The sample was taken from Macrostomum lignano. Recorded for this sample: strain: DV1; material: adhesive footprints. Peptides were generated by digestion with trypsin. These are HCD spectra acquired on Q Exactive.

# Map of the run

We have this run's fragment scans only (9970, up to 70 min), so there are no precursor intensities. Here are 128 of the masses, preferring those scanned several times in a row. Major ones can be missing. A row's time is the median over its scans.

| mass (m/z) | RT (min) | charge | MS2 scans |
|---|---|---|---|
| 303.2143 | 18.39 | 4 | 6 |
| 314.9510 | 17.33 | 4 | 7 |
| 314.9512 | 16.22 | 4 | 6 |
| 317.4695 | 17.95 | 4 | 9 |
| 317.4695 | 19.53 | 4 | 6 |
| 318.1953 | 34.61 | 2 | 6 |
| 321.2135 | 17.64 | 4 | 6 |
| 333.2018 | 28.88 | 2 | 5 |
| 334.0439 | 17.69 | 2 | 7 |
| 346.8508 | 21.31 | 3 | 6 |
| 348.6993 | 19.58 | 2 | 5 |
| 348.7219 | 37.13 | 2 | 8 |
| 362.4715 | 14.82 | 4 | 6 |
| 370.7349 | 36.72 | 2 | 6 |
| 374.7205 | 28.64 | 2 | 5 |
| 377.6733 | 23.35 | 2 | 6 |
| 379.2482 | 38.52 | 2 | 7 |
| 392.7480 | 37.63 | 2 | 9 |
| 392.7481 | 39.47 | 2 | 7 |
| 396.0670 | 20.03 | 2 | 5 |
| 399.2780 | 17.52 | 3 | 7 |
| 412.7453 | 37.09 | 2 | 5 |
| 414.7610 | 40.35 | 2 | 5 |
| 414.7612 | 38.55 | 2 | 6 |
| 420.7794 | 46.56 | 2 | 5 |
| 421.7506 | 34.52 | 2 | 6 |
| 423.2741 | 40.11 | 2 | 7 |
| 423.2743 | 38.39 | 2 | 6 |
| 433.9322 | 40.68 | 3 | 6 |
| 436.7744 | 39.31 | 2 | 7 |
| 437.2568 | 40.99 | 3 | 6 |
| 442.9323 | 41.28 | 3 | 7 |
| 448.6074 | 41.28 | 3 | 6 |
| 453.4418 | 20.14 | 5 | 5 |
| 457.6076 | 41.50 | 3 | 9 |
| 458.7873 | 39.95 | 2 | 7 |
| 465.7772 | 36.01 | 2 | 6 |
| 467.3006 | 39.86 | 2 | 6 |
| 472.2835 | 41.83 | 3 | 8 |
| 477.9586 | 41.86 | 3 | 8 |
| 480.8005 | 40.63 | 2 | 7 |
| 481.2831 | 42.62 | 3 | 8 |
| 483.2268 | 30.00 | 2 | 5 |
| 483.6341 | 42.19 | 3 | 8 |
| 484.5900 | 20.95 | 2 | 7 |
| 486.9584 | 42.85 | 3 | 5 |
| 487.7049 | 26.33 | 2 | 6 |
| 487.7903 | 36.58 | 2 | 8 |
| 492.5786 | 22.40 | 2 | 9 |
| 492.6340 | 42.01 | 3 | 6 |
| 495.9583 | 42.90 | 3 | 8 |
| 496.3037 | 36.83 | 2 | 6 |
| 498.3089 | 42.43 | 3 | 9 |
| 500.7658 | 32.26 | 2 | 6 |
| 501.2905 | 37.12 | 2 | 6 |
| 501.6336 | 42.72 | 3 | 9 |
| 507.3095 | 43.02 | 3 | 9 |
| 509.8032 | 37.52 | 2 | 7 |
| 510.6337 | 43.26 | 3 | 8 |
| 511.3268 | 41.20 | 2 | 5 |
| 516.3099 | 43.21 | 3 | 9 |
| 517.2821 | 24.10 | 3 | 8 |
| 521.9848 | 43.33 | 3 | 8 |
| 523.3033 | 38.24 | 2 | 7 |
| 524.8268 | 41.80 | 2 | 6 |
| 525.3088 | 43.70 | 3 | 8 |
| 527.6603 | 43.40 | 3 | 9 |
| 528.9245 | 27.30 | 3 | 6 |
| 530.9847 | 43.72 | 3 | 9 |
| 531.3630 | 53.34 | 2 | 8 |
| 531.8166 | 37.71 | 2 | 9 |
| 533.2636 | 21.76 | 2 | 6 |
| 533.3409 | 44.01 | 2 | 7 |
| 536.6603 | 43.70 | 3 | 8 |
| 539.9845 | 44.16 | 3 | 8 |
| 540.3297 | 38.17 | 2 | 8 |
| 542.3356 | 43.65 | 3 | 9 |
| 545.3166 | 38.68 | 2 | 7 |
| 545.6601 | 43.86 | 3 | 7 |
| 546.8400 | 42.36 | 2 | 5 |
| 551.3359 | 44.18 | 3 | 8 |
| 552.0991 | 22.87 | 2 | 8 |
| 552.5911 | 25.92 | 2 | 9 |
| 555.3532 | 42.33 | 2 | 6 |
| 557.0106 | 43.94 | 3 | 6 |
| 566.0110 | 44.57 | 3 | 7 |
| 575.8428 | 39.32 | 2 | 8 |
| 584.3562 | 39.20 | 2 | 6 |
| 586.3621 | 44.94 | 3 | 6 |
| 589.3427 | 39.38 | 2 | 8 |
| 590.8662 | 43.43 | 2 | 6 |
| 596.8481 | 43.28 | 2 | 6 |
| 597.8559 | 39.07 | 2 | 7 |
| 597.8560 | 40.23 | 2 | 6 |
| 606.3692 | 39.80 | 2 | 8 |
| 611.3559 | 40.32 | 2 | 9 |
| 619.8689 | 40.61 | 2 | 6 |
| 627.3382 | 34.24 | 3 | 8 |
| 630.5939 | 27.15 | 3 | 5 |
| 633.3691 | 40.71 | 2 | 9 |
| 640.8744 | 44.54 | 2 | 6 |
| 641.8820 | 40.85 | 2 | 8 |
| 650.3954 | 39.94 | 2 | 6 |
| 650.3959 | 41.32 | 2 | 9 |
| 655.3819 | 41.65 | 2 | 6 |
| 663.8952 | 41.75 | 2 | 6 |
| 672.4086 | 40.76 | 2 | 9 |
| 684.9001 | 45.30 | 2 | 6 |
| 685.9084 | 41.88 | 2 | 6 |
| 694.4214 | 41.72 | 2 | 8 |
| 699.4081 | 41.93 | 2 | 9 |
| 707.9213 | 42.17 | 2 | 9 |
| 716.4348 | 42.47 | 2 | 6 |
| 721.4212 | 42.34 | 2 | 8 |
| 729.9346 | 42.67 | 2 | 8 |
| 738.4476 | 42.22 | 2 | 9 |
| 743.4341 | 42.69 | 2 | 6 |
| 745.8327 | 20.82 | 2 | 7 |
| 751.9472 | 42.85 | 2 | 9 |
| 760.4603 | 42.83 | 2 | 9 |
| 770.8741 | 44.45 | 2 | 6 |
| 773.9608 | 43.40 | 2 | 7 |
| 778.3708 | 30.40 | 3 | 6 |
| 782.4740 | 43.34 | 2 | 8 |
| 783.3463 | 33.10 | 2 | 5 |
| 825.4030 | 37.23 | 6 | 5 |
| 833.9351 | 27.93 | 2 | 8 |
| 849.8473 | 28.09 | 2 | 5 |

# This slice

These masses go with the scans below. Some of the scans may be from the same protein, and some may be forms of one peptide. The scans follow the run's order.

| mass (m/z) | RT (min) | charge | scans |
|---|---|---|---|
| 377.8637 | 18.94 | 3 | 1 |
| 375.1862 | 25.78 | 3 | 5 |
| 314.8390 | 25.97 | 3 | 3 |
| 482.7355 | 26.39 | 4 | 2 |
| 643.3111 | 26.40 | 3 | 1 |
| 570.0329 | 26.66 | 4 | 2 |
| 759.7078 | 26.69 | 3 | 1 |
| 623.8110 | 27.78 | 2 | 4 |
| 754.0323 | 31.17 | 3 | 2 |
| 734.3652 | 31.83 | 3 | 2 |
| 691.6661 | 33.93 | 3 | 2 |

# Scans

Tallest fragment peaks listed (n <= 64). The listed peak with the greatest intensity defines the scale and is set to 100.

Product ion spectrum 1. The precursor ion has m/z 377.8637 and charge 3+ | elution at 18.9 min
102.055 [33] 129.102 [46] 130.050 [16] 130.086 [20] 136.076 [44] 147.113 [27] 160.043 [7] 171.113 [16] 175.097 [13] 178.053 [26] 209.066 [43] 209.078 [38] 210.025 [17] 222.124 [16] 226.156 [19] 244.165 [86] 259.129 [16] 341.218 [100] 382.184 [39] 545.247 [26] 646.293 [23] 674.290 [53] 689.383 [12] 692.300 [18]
Sequence: ENRYEVPPK
Estimated probability: 90%
From: VWFA domain-containing protein (A0A1I8G8D6)
Annotated peaks: [(341.22, "y3"), (244.17, "y2"), (674.29, "b5-H2O"), (129.10, "y1-H2O"), (136.08, "imm(Y)"), (382.18, "b3-H2O"), (102.06, "a1"), (147.11, "y1"), (545.25, "b4-H2O"), (130.09, "y1-NH3"), (226.16, "y2-H2O"), (692.30, "b5"), (171.11, "y3++")]

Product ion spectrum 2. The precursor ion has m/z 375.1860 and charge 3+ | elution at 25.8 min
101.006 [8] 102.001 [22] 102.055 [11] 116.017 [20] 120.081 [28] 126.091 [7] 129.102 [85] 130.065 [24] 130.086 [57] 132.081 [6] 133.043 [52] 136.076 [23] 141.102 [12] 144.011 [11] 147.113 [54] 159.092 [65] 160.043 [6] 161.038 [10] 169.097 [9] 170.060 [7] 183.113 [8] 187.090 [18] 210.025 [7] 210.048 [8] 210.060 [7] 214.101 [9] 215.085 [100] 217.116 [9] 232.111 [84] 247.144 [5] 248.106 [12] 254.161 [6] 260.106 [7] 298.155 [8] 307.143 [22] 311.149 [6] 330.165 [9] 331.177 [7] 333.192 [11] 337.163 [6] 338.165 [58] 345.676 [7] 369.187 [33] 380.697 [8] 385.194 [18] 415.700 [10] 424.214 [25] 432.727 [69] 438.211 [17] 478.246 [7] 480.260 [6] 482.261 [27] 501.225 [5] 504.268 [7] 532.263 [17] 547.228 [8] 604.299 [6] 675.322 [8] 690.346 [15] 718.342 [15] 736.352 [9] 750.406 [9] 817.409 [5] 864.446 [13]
Sequence: C(+57.02)VNNRFWK
Estimated probability: 99%
From: VWFA domain-containing protein (A0A1I8G8D6)
Annotated peaks: [(129.10, "y1-H2O"), (232.11, "a2"), (432.73, "y6++"), (159.09, "imm(W)"), (130.09, "y1-NH3"), (147.11, "y1"), (133.04, "a1"), (369.19, "precursor-H2O+++"), (120.08, "imm(F)"), (482.26, "y7++"), (424.21, "y6-NH3++"), (385.19, "int NNR"), (532.26, "int NNRF"), (864.45, "y6"), (333.19, "y2"), (750.41, "y5"), (260.11, "b2"), (480.26, "y3"), (604.30, "int NRFW")]

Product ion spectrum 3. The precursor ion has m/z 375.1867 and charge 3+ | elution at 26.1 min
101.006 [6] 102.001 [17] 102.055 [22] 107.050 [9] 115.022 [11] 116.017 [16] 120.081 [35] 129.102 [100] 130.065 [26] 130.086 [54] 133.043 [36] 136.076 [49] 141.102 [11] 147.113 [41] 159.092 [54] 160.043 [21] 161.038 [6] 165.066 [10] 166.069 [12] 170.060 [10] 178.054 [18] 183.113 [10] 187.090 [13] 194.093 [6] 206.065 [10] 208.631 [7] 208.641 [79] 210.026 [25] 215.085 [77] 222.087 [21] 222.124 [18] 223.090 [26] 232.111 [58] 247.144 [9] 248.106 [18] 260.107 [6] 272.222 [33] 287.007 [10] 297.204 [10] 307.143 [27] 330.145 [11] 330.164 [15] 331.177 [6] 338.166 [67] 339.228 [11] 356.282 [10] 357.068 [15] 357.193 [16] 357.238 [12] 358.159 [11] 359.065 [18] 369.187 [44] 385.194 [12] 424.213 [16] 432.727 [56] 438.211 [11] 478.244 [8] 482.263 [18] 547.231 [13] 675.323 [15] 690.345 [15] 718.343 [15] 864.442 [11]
Same precursor as scan 2 and at about the same time. Recurring here: scan 2's b2, y1, y6, y6++ and y7++.
Sequence: C(+57.02)VNNRFWK
Estimated probability: 90%
From: VWFA domain-containing protein (A0A1I8G8D6)
Annotated peaks: [(129.10, "y1-H2O"), (232.11, "a2"), (432.73, "y6++"), (159.09, "imm(W)"), (130.09, "y1-NH3"), (369.19, "precursor-H2O+++"), (147.11, "y1"), (133.04, "a1"), (120.08, "imm(F)"), (482.26, "y7++"), (424.21, "y6-NH3++"), (385.19, "int NNR"), (864.44, "y6"), (260.11, "b2")]

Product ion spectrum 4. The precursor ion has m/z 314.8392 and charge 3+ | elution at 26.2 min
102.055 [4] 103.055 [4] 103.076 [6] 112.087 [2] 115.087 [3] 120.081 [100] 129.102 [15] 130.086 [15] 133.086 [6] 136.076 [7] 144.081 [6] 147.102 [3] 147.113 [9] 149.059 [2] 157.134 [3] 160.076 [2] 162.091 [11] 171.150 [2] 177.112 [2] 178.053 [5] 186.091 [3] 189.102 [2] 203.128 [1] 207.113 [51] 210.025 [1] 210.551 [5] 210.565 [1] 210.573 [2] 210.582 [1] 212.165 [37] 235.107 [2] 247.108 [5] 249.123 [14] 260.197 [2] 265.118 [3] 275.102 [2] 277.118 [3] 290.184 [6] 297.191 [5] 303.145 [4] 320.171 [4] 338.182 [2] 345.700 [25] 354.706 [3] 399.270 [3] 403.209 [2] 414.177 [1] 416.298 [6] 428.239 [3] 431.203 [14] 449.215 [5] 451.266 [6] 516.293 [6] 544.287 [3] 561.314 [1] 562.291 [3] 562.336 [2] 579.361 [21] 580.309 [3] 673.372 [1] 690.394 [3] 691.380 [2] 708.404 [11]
Sequence: SFEYRLK
Estimated probability: 99%
From: VWFA domain-containing protein (A0A1I8G8D6)
Annotated peaks: [(120.08, "imm(F)"), (207.11, "a2"), (345.70, "y5-H2O++"), (579.36, "y4"), (129.10, "y1-H2O"), (130.09, "y1-NH3"), (249.12, "int FE-CO"), (431.20, "int EYR-H2O"), (708.40, "y5"), (147.11, "y1"), (136.08, "imm(Y)"), (290.18, "y4++"), (416.30, "y3"), (449.22, "int EYR"), (102.06, "imm(E)"), (320.17, "int YR"), (428.24, "y6++"), (354.71, "y5++"), (277.12, "int FE"), (399.27, "y3-NH3"), (690.39, "y5-H2O"), (260.20, "y2"), (562.34, "y4-NH3"), (691.38, "y5-NH3"), (235.11, "b2"), (112.09, "imm(R-NH3)")]

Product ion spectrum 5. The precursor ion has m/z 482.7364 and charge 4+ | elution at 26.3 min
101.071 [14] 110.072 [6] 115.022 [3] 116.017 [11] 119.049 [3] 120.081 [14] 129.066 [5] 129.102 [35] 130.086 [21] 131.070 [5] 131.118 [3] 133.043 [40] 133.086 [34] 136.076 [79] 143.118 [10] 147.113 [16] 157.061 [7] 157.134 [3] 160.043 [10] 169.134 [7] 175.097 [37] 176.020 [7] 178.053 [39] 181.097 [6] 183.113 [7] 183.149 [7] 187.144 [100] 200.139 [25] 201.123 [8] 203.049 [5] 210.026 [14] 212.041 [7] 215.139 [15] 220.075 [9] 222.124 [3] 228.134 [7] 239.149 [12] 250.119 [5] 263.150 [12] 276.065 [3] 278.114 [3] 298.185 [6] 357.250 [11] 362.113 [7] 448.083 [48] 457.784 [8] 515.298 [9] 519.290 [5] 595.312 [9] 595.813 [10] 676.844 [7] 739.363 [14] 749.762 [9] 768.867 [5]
Sequence: TLC(+57.02)SNYC(+57.02)DLC(+57.02)RKPLK
Estimated probability: 99%
From: VWFA domain-containing protein (A0A1I8G8D6)
Annotated peaks: [(187.14, "a2"), (136.08, "imm(Y)"), (133.04, "imm(C(cam))"), (129.10, "y1-H2O"), (130.09, "y1-NH3"), (147.11, "y1"), (215.14, "b2"), (357.25, "y3"), (595.81, "y9++ iso1"), (595.31, "y9++"), (515.30, "y8++"), (457.78, "y7++"), (362.11, "int C(+57.02)SN"), (676.84, "y10++"), (768.87, "y12-NH3++")]

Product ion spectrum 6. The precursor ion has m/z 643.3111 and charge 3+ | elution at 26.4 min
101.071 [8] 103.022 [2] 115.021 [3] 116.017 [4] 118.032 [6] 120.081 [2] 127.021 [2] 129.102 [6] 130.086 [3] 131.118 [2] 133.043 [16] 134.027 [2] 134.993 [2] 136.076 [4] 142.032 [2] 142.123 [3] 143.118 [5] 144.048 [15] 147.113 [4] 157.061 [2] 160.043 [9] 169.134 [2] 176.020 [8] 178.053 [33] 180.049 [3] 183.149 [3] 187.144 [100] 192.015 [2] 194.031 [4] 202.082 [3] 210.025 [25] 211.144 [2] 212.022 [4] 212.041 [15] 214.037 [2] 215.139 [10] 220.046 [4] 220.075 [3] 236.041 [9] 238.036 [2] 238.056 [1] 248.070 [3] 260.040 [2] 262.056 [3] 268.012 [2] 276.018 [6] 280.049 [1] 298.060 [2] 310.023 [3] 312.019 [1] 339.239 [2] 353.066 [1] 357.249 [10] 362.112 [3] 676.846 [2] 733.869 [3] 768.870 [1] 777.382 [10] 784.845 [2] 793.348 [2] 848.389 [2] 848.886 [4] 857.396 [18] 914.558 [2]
Same neutral mass as scan 5, at another charge and at about the same time. Recurring here: that scan's b2, y1, y3 and y10++.
Sequence: TLC(+57.02)SNYC(+57.02)DLC(+57.02)RKPLK
Estimated probability: 99%
From: VWFA domain-containing protein (A0A1I8G8D6)
Annotated peaks: [(187.14, "a2"), (857.40, "y13++"), (133.04, "imm(C(cam))"), (777.38, "y12++"), (215.14, "b2"), (357.25, "y3"), (129.10, "y1-H2O"), (147.11, "y1"), (136.08, "imm(Y)"), (848.89, "y13-NH3++"), (248.07, "int C(+57.02)S"), (733.87, "y11++"), (183.15, "int PL-CO"), (362.11, "int C(+57.02)SN"), (202.08, "int SN"), (130.09, "y1-NH3"), (220.08, "int C(+57.02)S-CO"), (848.39, "y13-H2O++"), (914.56, "y7"), (676.85, "y10++"), (211.14, "int PL"), (339.24, "y3-H2O"), (768.87, "y12-NH3++")]

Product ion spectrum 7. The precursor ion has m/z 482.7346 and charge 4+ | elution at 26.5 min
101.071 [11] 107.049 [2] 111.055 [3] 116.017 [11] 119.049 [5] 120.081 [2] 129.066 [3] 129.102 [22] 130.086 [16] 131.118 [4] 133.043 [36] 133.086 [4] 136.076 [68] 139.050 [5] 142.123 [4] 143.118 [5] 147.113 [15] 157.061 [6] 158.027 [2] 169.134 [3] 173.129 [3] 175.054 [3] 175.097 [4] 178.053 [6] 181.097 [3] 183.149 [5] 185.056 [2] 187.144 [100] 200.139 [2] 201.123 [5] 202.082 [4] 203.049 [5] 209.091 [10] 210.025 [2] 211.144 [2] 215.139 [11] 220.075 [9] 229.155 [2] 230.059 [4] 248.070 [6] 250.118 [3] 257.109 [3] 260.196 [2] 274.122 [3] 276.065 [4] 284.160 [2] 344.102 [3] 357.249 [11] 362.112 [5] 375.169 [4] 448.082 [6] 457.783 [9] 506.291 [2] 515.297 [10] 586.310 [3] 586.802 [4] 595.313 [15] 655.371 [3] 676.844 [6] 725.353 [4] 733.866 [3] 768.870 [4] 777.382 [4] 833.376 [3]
Same neutral mass as scan 6, in a different charge state and at about the same time. Shared peaks include that scan's b2, y1, y3, y10++, y11++ and y12++.
Sequence: TLC(+57.02)SNYC(+57.02)DLC(+57.02)RKPLK
Estimated probability: 99%
From: VWFA domain-containing protein (A0A1I8G8D6)
Annotated peaks: [(187.14, "a2"), (136.08, "imm(Y)"), (133.04, "imm(C(cam))"), (129.10, "y1-H2O"), (130.09, "y1-NH3"), (147.11, "y1"), (595.31, "y9++"), (357.25, "y3"), (215.14, "b2"), (515.30, "y8++"), (220.08, "int C(+57.02)S-CO"), (457.78, "y7++"), (248.07, "int C(+57.02)S"), (676.84, "y10++"), (183.15, "int PL-CO"), (362.11, "int C(+57.02)SN"), (725.35, "y11-NH3++"), (276.07, "int C(+57.02)D"), (777.38, "y12++"), (230.06, "int C(+57.02)S-H2O"), (768.87, "y12-NH3++"), (586.80, "y9-NH3++"), (375.17, "b3"), (202.08, "int SN"), (274.12, "int LC(+57.02)"), (586.31, "y9-H2O++"), (733.87, "y11++"), (344.10, "int C(+57.02)SN-H2O"), (506.29, "y8-H2O++"), (260.20, "y2"), (211.14, "int PL")]

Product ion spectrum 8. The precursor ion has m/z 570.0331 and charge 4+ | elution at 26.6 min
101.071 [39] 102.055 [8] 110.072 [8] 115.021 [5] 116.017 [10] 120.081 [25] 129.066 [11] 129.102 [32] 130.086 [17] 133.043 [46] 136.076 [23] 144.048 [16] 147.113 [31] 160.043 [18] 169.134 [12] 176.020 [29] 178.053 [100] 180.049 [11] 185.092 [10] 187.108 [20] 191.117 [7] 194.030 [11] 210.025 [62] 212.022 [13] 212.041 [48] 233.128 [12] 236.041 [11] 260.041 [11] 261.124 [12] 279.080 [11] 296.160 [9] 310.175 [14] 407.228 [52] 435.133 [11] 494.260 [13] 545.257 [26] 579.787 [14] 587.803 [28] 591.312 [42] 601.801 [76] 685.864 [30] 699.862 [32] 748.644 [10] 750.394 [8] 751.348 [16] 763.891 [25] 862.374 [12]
Sequence: C(+57.02)VDRVDRSTIPVQC(+57.02)PSPYK
Estimated probability: 99%
From: VWFA domain-containing protein (A0A1I8G8D6)
Annotated peaks: [(601.80, "b10++"), (407.23, "y3"), (133.04, "a1"), (591.31, "y5"), (101.07, "imm(Q)"), (129.10, "y1-H2O"), (699.86, "b12++"), (147.11, "y1"), (545.26, "b9++"), (763.89, "b13++"), (136.08, "imm(Y)"), (130.09, "y1-NH3"), (751.35, "y6"), (310.18, "y2"), (494.26, "y4"), (862.37, "y7-NH3"), (296.16, "y5++")]

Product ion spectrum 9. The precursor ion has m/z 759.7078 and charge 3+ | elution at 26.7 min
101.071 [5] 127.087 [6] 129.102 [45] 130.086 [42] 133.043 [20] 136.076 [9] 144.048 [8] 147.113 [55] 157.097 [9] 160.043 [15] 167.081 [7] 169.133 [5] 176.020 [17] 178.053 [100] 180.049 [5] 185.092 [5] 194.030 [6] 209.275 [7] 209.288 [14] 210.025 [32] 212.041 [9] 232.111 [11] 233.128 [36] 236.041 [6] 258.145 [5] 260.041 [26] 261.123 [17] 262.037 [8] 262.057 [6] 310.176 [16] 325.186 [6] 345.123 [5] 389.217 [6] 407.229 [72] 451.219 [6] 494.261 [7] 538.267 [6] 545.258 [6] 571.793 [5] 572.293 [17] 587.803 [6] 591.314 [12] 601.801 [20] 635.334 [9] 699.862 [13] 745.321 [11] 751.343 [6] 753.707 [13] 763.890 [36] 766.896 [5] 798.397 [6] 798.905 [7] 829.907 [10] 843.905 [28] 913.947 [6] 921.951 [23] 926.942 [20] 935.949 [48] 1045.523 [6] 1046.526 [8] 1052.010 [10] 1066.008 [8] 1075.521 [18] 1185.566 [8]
The same neutral mass as scan 8, in a different charge state and at about the same time. Recurring here: scan 8's b12++, b13++, y1, y2, y3, y4, y5 and y6.
Sequence: C(+57.02)VDRVDRSTIPVQC(+57.02)PSPYK
Estimated probability: 99%
From: VWFA domain-containing protein (A0A1I8G8D6)
Annotated peaks: [(407.23, "y3"), (147.11, "y1"), (935.95, "b16++"), (129.10, "y1-H2O"), (130.09, "y1-NH3"), (763.89, "b13++"), (233.13, "int PY-CO"), (843.91, "b14++"), (601.80, "b10++"), (926.94, "b16-H2O++"), (133.04, "a1"), (1075.52, "y9"), (261.12, "int PY"), (310.18, "y2"), (699.86, "b12++"), (753.71, "precursor-H2O+++"), (591.31, "y5"), (232.11, "a2"), (157.10, "int PS-CO"), (136.08, "imm(Y)"), (1185.57, "b10-NH3"), (1066.01, "b18++"), (494.26, "y4"), (167.08, "int PS-H2O"), (545.26, "b9++"), (389.22, "y3-H2O"), (538.27, "y9++"), (325.19, "int PVQ"), (751.34, "y6"), (451.22, "b7++"), (101.07, "imm(Q)"), (185.09, "int PS"), (766.90, "y13++"), (345.12, "int C(+57.02)PS")]

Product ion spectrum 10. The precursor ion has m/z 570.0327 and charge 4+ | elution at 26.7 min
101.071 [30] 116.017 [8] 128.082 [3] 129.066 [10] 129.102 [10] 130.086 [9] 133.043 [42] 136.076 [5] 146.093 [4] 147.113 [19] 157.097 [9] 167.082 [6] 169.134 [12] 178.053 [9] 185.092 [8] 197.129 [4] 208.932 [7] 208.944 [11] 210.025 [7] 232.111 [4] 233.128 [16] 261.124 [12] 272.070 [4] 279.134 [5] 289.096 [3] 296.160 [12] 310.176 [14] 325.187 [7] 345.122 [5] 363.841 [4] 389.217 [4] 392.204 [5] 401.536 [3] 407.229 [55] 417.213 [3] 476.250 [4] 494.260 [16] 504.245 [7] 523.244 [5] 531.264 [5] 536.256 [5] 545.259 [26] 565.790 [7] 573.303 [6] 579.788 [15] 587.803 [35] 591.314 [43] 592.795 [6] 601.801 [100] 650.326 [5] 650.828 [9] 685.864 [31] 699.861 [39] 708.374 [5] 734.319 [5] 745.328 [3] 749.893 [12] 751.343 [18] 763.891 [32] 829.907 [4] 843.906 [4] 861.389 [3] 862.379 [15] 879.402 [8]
Same neutral mass as scan 9, in a different charge state and at about the same time. The peaks in common include scan 9's b13++, b14++, y1, y2, y3, y4, y5 and y6.
Sequence: C(+57.02)VDRVDRSTIPVQC(+57.02)PSPYK
Estimated probability: 99%
From: VWFA domain-containing protein (A0A1I8G8D6)
Annotated peaks: [(601.80, "b10++"), (407.23, "y3"), (591.31, "y5"), (133.04, "a1"), (699.86, "b12++"), (763.89, "b13++"), (101.07, "imm(Q)"), (545.26, "b9++"), (147.11, "y1"), (751.34, "y6"), (233.13, "int PY-CO"), (494.26, "y4"), (862.38, "y7-NH3"), (310.18, "y2"), (296.16, "y5++"), (261.12, "int PY"), (169.13, "int PV-CO"), (129.10, "y1-H2O"), (157.10, "int PS-CO"), (130.09, "y1-NH3"), (879.40, "y7"), (185.09, "int PS"), (325.19, "int PVQ"), (573.30, "y5-H2O"), (167.08, "int PS-H2O"), (592.80, "b10-H2O++"), (136.08, "imm(Y)"), (650.33, "b11++"), (345.12, "int C(+57.02)PS"), (536.26, "b9-H2O++"), (734.32, "y6-NH3"), (476.25, "y4-H2O"), (232.11, "a2"), (197.13, "int PV"), (363.84, "b9+++"), (389.22, "y3-H2O"), (843.91, "b14++"), (289.10, "int QC(+57.02)"), (745.33, "b6"), (861.39, "y7-H2O"), (401.54, "b10+++")]

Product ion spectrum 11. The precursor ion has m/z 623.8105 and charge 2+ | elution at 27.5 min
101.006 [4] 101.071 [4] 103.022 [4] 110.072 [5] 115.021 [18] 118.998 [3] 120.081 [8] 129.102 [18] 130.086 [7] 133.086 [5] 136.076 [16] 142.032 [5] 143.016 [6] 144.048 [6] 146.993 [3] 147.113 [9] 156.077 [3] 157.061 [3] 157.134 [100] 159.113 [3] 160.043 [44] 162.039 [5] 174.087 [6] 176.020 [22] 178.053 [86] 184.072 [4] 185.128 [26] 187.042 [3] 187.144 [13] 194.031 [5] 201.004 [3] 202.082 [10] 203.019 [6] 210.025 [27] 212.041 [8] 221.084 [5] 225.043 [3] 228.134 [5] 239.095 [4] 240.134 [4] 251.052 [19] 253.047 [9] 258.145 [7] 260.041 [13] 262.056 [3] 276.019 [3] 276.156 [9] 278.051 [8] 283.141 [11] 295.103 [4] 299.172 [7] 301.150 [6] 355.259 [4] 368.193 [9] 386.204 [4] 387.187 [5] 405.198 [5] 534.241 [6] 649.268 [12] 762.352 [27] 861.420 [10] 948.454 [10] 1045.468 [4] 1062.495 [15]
Sequence: AINSVLDEEEK
Estimated probability: 99%
From: VWFA domain-containing protein (A0A1I8G8D6)
Annotated peaks: [(157.13, "a2"), (762.35, "y6"), (185.13, "b2"), (129.10, "y1-H2O"), (1062.50, "y9"), (649.27, "y5"), (283.14, "int NSV-H2O"), (861.42, "y7"), (948.45, "y8"), (368.19, "b4-H2O"), (276.16, "y2"), (147.11, "y1"), (299.17, "b3"), (130.09, "y1-NH3"), (258.15, "y2-H2O"), (534.24, "y4"), (301.15, "int NSV"), (405.20, "y3"), (387.19, "y3-H2O"), (1045.47, "y9-NH3"), (386.20, "b4")]

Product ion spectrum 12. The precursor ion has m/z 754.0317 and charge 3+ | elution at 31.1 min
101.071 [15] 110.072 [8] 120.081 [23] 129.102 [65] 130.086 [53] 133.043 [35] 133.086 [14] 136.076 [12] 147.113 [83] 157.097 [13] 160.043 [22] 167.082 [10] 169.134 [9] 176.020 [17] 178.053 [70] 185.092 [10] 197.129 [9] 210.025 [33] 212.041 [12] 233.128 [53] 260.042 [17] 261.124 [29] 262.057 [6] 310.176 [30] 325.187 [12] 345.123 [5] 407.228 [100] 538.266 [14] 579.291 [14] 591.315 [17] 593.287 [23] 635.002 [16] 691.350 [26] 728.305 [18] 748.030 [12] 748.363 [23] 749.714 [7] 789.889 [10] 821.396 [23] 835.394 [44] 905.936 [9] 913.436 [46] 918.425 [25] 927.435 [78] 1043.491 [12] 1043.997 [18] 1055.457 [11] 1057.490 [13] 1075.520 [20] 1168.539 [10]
Sequence: C(+39.99)VDRVDRSTIPVQC(+57.02)PSPYK
Estimated probability: 35%
Not ruled out: none of these (65%)
From: VWFA domain-containing protein (A0A1I8G8D6), if the peptide is right
Annotated peaks: [(407.23, "y3"), (147.11, "y1"), (927.44, "b16++"), (129.10, "y1-H2O"), (233.13, "int PY-CO"), (130.09, "y1-NH3"), (835.39, "b14++"), (133.04, "imm(C(cam))"), (310.18, "y2"), (261.12, "int PY"), (691.35, "b12++"), (918.43, "b16-H2O++"), (748.36, "precursor-NH3+++"), (593.29, "b10++"), (1075.52, "y9"), (728.31, "b6"), (591.32, "y5"), (635.00, "y16+++"), (101.07, "imm(Q)"), (538.27, "y9++"), (157.10, "int PS-CO"), (1057.49, "b18++"), (136.08, "imm(Y)"), (325.19, "int PVQ"), (748.03, "precursor-H2O+++"), (1055.46, "b9-NH3"), (185.09, "int PS"), (1168.54, "b10-NH3"), (167.08, "int PS-H2O"), (169.13, "int PV-CO"), (197.13, "int PV"), (345.12, "int C(+57.02)PS")]

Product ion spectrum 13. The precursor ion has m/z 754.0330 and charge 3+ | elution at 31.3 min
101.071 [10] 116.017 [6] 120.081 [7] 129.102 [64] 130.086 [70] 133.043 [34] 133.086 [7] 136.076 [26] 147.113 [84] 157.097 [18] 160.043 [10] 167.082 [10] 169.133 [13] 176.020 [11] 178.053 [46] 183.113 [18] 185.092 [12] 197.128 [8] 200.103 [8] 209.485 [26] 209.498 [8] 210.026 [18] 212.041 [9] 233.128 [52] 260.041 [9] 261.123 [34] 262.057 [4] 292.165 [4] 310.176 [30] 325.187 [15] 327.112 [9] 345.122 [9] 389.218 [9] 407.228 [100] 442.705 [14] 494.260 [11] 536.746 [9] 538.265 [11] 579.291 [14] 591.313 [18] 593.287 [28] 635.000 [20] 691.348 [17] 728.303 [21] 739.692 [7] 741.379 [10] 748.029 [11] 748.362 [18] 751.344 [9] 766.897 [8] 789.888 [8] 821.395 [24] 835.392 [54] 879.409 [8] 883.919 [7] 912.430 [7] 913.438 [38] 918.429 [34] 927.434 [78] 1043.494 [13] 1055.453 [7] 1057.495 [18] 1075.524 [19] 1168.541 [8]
Compared with scan 9, this peptide measures about 17.02 Da lighter. Recurring here: scan 9's y2, y3, y4, y5, y6, y9, y9++ and y13++. Moved by the same mass, divided by the ion's charge: scan 9's b7++ to 442.71, b9++ to 536.75, b10++ to 593.29, b12++ to 691.35, b14++ to 835.39.
Sequence: C(+39.99)VDRVDRSTIPVQC(+57.02)PSPYK
Estimated probability: 70%
Not ruled out: none of these (30%)
From: VWFA domain-containing protein (A0A1I8G8D6), if the peptide is right
Annotated peaks: [(407.23, "y3"), (147.11, "y1"), (927.43, "b16++"), (130.09, "y1-NH3"), (129.10, "y1-H2O"), (835.39, "b14++"), (233.13, "int PY-CO"), (918.43, "b16-H2O++"), (133.04, "imm(C(cam))"), (261.12, "int PY"), (310.18, "y2"), (593.29, "b10++"), (136.08, "imm(Y)"), (728.30, "b6"), (635.00, "y16+++"), (1075.52, "y9"), (591.31, "y5"), (1057.50, "b18++"), (748.36, "precursor-NH3+++"), (157.10, "int PS-CO"), (691.35, "b12++"), (325.19, "int PVQ"), (442.71, "b7++"), (169.13, "int PV-CO"), (185.09, "int PS"), (538.27, "y9++"), (494.26, "y4"), (748.03, "precursor-H2O+++"), (167.08, "int PS-H2O"), (101.07, "imm(Q)"), (327.11, "int C(+57.02)PS-H2O"), (536.75, "b9++"), (751.34, "y6"), (389.22, "y3-H2O"), (345.12, "int C(+57.02)PS"), (879.41, "y7"), (1168.54, "b10-NH3"), (197.13, "int PV"), (766.90, "y13++"), (883.92, "b15++"), (1055.45, "b9-NH3"), (116.02, "a1"), (292.17, "y2-H2O")]

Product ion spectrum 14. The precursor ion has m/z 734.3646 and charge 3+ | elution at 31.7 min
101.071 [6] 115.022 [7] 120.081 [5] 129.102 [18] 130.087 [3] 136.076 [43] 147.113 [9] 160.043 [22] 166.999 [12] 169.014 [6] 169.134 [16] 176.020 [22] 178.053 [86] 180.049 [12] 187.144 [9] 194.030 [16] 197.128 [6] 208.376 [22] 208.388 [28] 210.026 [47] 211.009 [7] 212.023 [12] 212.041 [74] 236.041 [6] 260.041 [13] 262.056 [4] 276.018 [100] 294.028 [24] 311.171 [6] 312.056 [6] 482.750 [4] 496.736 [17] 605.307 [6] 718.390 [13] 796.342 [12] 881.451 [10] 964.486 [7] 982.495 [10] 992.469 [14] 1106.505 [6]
Sequence: AYRDVIYTLNPVNC(+57.02)SC(+57.02)KK
Estimated probability: 90%
From: VWFA domain-containing protein (A0A1I8G8D6)
Annotated peaks: [(136.08, "imm(Y)"), (129.10, "y1-H2O"), (496.74, "y8++"), (992.47, "y8"), (718.39, "b6"), (796.34, "y6"), (881.45, "b7"), (982.50, "b8"), (147.11, "y1"), (964.49, "b8-H2O"), (1106.51, "y9"), (311.17, "int NPV"), (605.31, "b5"), (482.75, "b8-H2O++"), (130.09, "y1-NH3")]

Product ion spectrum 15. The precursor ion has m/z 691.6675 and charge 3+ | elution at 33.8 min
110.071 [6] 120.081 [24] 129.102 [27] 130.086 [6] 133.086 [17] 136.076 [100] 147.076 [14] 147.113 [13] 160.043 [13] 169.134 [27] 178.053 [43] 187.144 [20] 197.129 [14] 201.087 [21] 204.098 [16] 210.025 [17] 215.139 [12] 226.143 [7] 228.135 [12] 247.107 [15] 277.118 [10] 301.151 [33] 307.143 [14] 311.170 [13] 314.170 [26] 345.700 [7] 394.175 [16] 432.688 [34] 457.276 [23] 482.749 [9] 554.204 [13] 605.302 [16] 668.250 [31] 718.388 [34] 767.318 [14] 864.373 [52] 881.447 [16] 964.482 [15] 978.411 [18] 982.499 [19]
Compared with scan 14, the neutral mass is about 128.09 Da lighter. The peaks in common include that scan's b5, b6, b7, b8 and y1. Moved by the same mass, divided by the ion's charge: scan 14's y6 to 668.25 (y5 here), y8 to 864.37 (y7 here), y8++ to 432.69 (y7++ here), y9 to 978.41 (y8 here).
Sequence: AYRDVIYTLNPVNC(+57.02)SC(+57.02)K
Estimated probability: 99%
From: VWFA domain-containing protein (A0A1I8G8D6)
Annotated peaks: [(136.08, "imm(Y)"), (864.37, "y7"), (432.69, "y7++"), (718.39, "b6"), (668.25, "y5"), (129.10, "y1-H2O"), (169.13, "int PV-CO"), (187.14, "int TL-CO"), (982.50, "b8"), (978.41, "y8"), (605.30, "b5"), (881.45, "b7"), (394.18, "y3"), (964.48, "b8-H2O"), (197.13, "int PV"), (307.14, "y2"), (767.32, "y6"), (554.20, "y4"), (147.11, "y1"), (311.17, "int NPV"), (215.14, "int TL"), (228.14, "int LN"), (482.75, "b8-H2O++"), (130.09, "y1-NH3")]

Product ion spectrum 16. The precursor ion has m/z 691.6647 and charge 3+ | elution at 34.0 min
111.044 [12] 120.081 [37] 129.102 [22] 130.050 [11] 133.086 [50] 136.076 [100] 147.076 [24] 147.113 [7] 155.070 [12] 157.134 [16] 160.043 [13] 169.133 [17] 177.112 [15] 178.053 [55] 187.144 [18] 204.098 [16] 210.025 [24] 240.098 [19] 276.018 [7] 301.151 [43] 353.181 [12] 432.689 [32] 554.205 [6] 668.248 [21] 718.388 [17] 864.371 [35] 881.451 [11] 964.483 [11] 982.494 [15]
Same precursor as scan 15 and at about the same time. Recurring here: that scan's b6, b7, b8, y1, y4, y5, y7 and y7++.
Sequence: AYRDVIYTLNPVNC(+57.02)SC(+57.02)K
Estimated probability: 90%
From: VWFA domain-containing protein (A0A1I8G8D6)
Annotated peaks: [(136.08, "imm(Y)"), (864.37, "y7"), (432.69, "y7++"), (129.10, "y1-H2O"), (668.25, "y5"), (718.39, "b6"), (982.49, "b8"), (881.45, "b7"), (964.48, "b8-H2O"), (147.11, "y1"), (554.21, "y4")]

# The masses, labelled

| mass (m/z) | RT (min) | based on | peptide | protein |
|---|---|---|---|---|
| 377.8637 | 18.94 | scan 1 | ENRYEVPPK | VWFA domain-containing protein (A0A1I8G8D6) |
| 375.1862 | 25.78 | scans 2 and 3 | C(+57.02)VNNRFWK | VWFA domain-containing protein (A0A1I8G8D6) |
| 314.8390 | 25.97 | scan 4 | SFEYRLK | VWFA domain-containing protein (A0A1I8G8D6) |
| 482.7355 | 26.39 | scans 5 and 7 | TLC(+57.02)SNYC(+57.02)DLC(+57.02)RKPLK | VWFA domain-containing protein (A0A1I8G8D6) |
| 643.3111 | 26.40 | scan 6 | TLC(+57.02)SNYC(+57.02)DLC(+57.02)RKPLK | VWFA domain-containing protein (A0A1I8G8D6) |
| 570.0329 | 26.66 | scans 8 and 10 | C(+57.02)VDRVDRSTIPVQC(+57.02)PSPYK | VWFA domain-containing protein (A0A1I8G8D6) |
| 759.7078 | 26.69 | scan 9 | C(+57.02)VDRVDRSTIPVQC(+57.02)PSPYK | VWFA domain-containing protein (A0A1I8G8D6) |
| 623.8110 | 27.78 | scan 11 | AINSVLDEEEK | VWFA domain-containing protein (A0A1I8G8D6) |
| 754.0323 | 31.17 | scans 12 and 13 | C(+39.99)VDRVDRSTIPVQC(+57.02)PSPYK (uncertain) | VWFA domain-containing protein (A0A1I8G8D6), if the peptide is right |
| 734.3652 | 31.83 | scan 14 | AYRDVIYTLNPVNC(+57.02)SC(+57.02)KK | VWFA domain-containing protein (A0A1I8G8D6) |
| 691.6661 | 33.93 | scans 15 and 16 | AYRDVIYTLNPVNC(+57.02)SC(+57.02)K | VWFA domain-containing protein (A0A1I8G8D6) |

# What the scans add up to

- Scans 1, 2, 3, 4, 5, 6, 7, 8, 9, 10, 11, 14, 15 and 16: 8 peptides of VWFA domain-containing protein (A0A1I8G8D6). These scans cover residues 1214-1222, 1234-1251, 1272-1279, 1282-1311, 1351-1365 and 1383-1389 of its 6131 residues. Scans 12 and 13 may belong here too.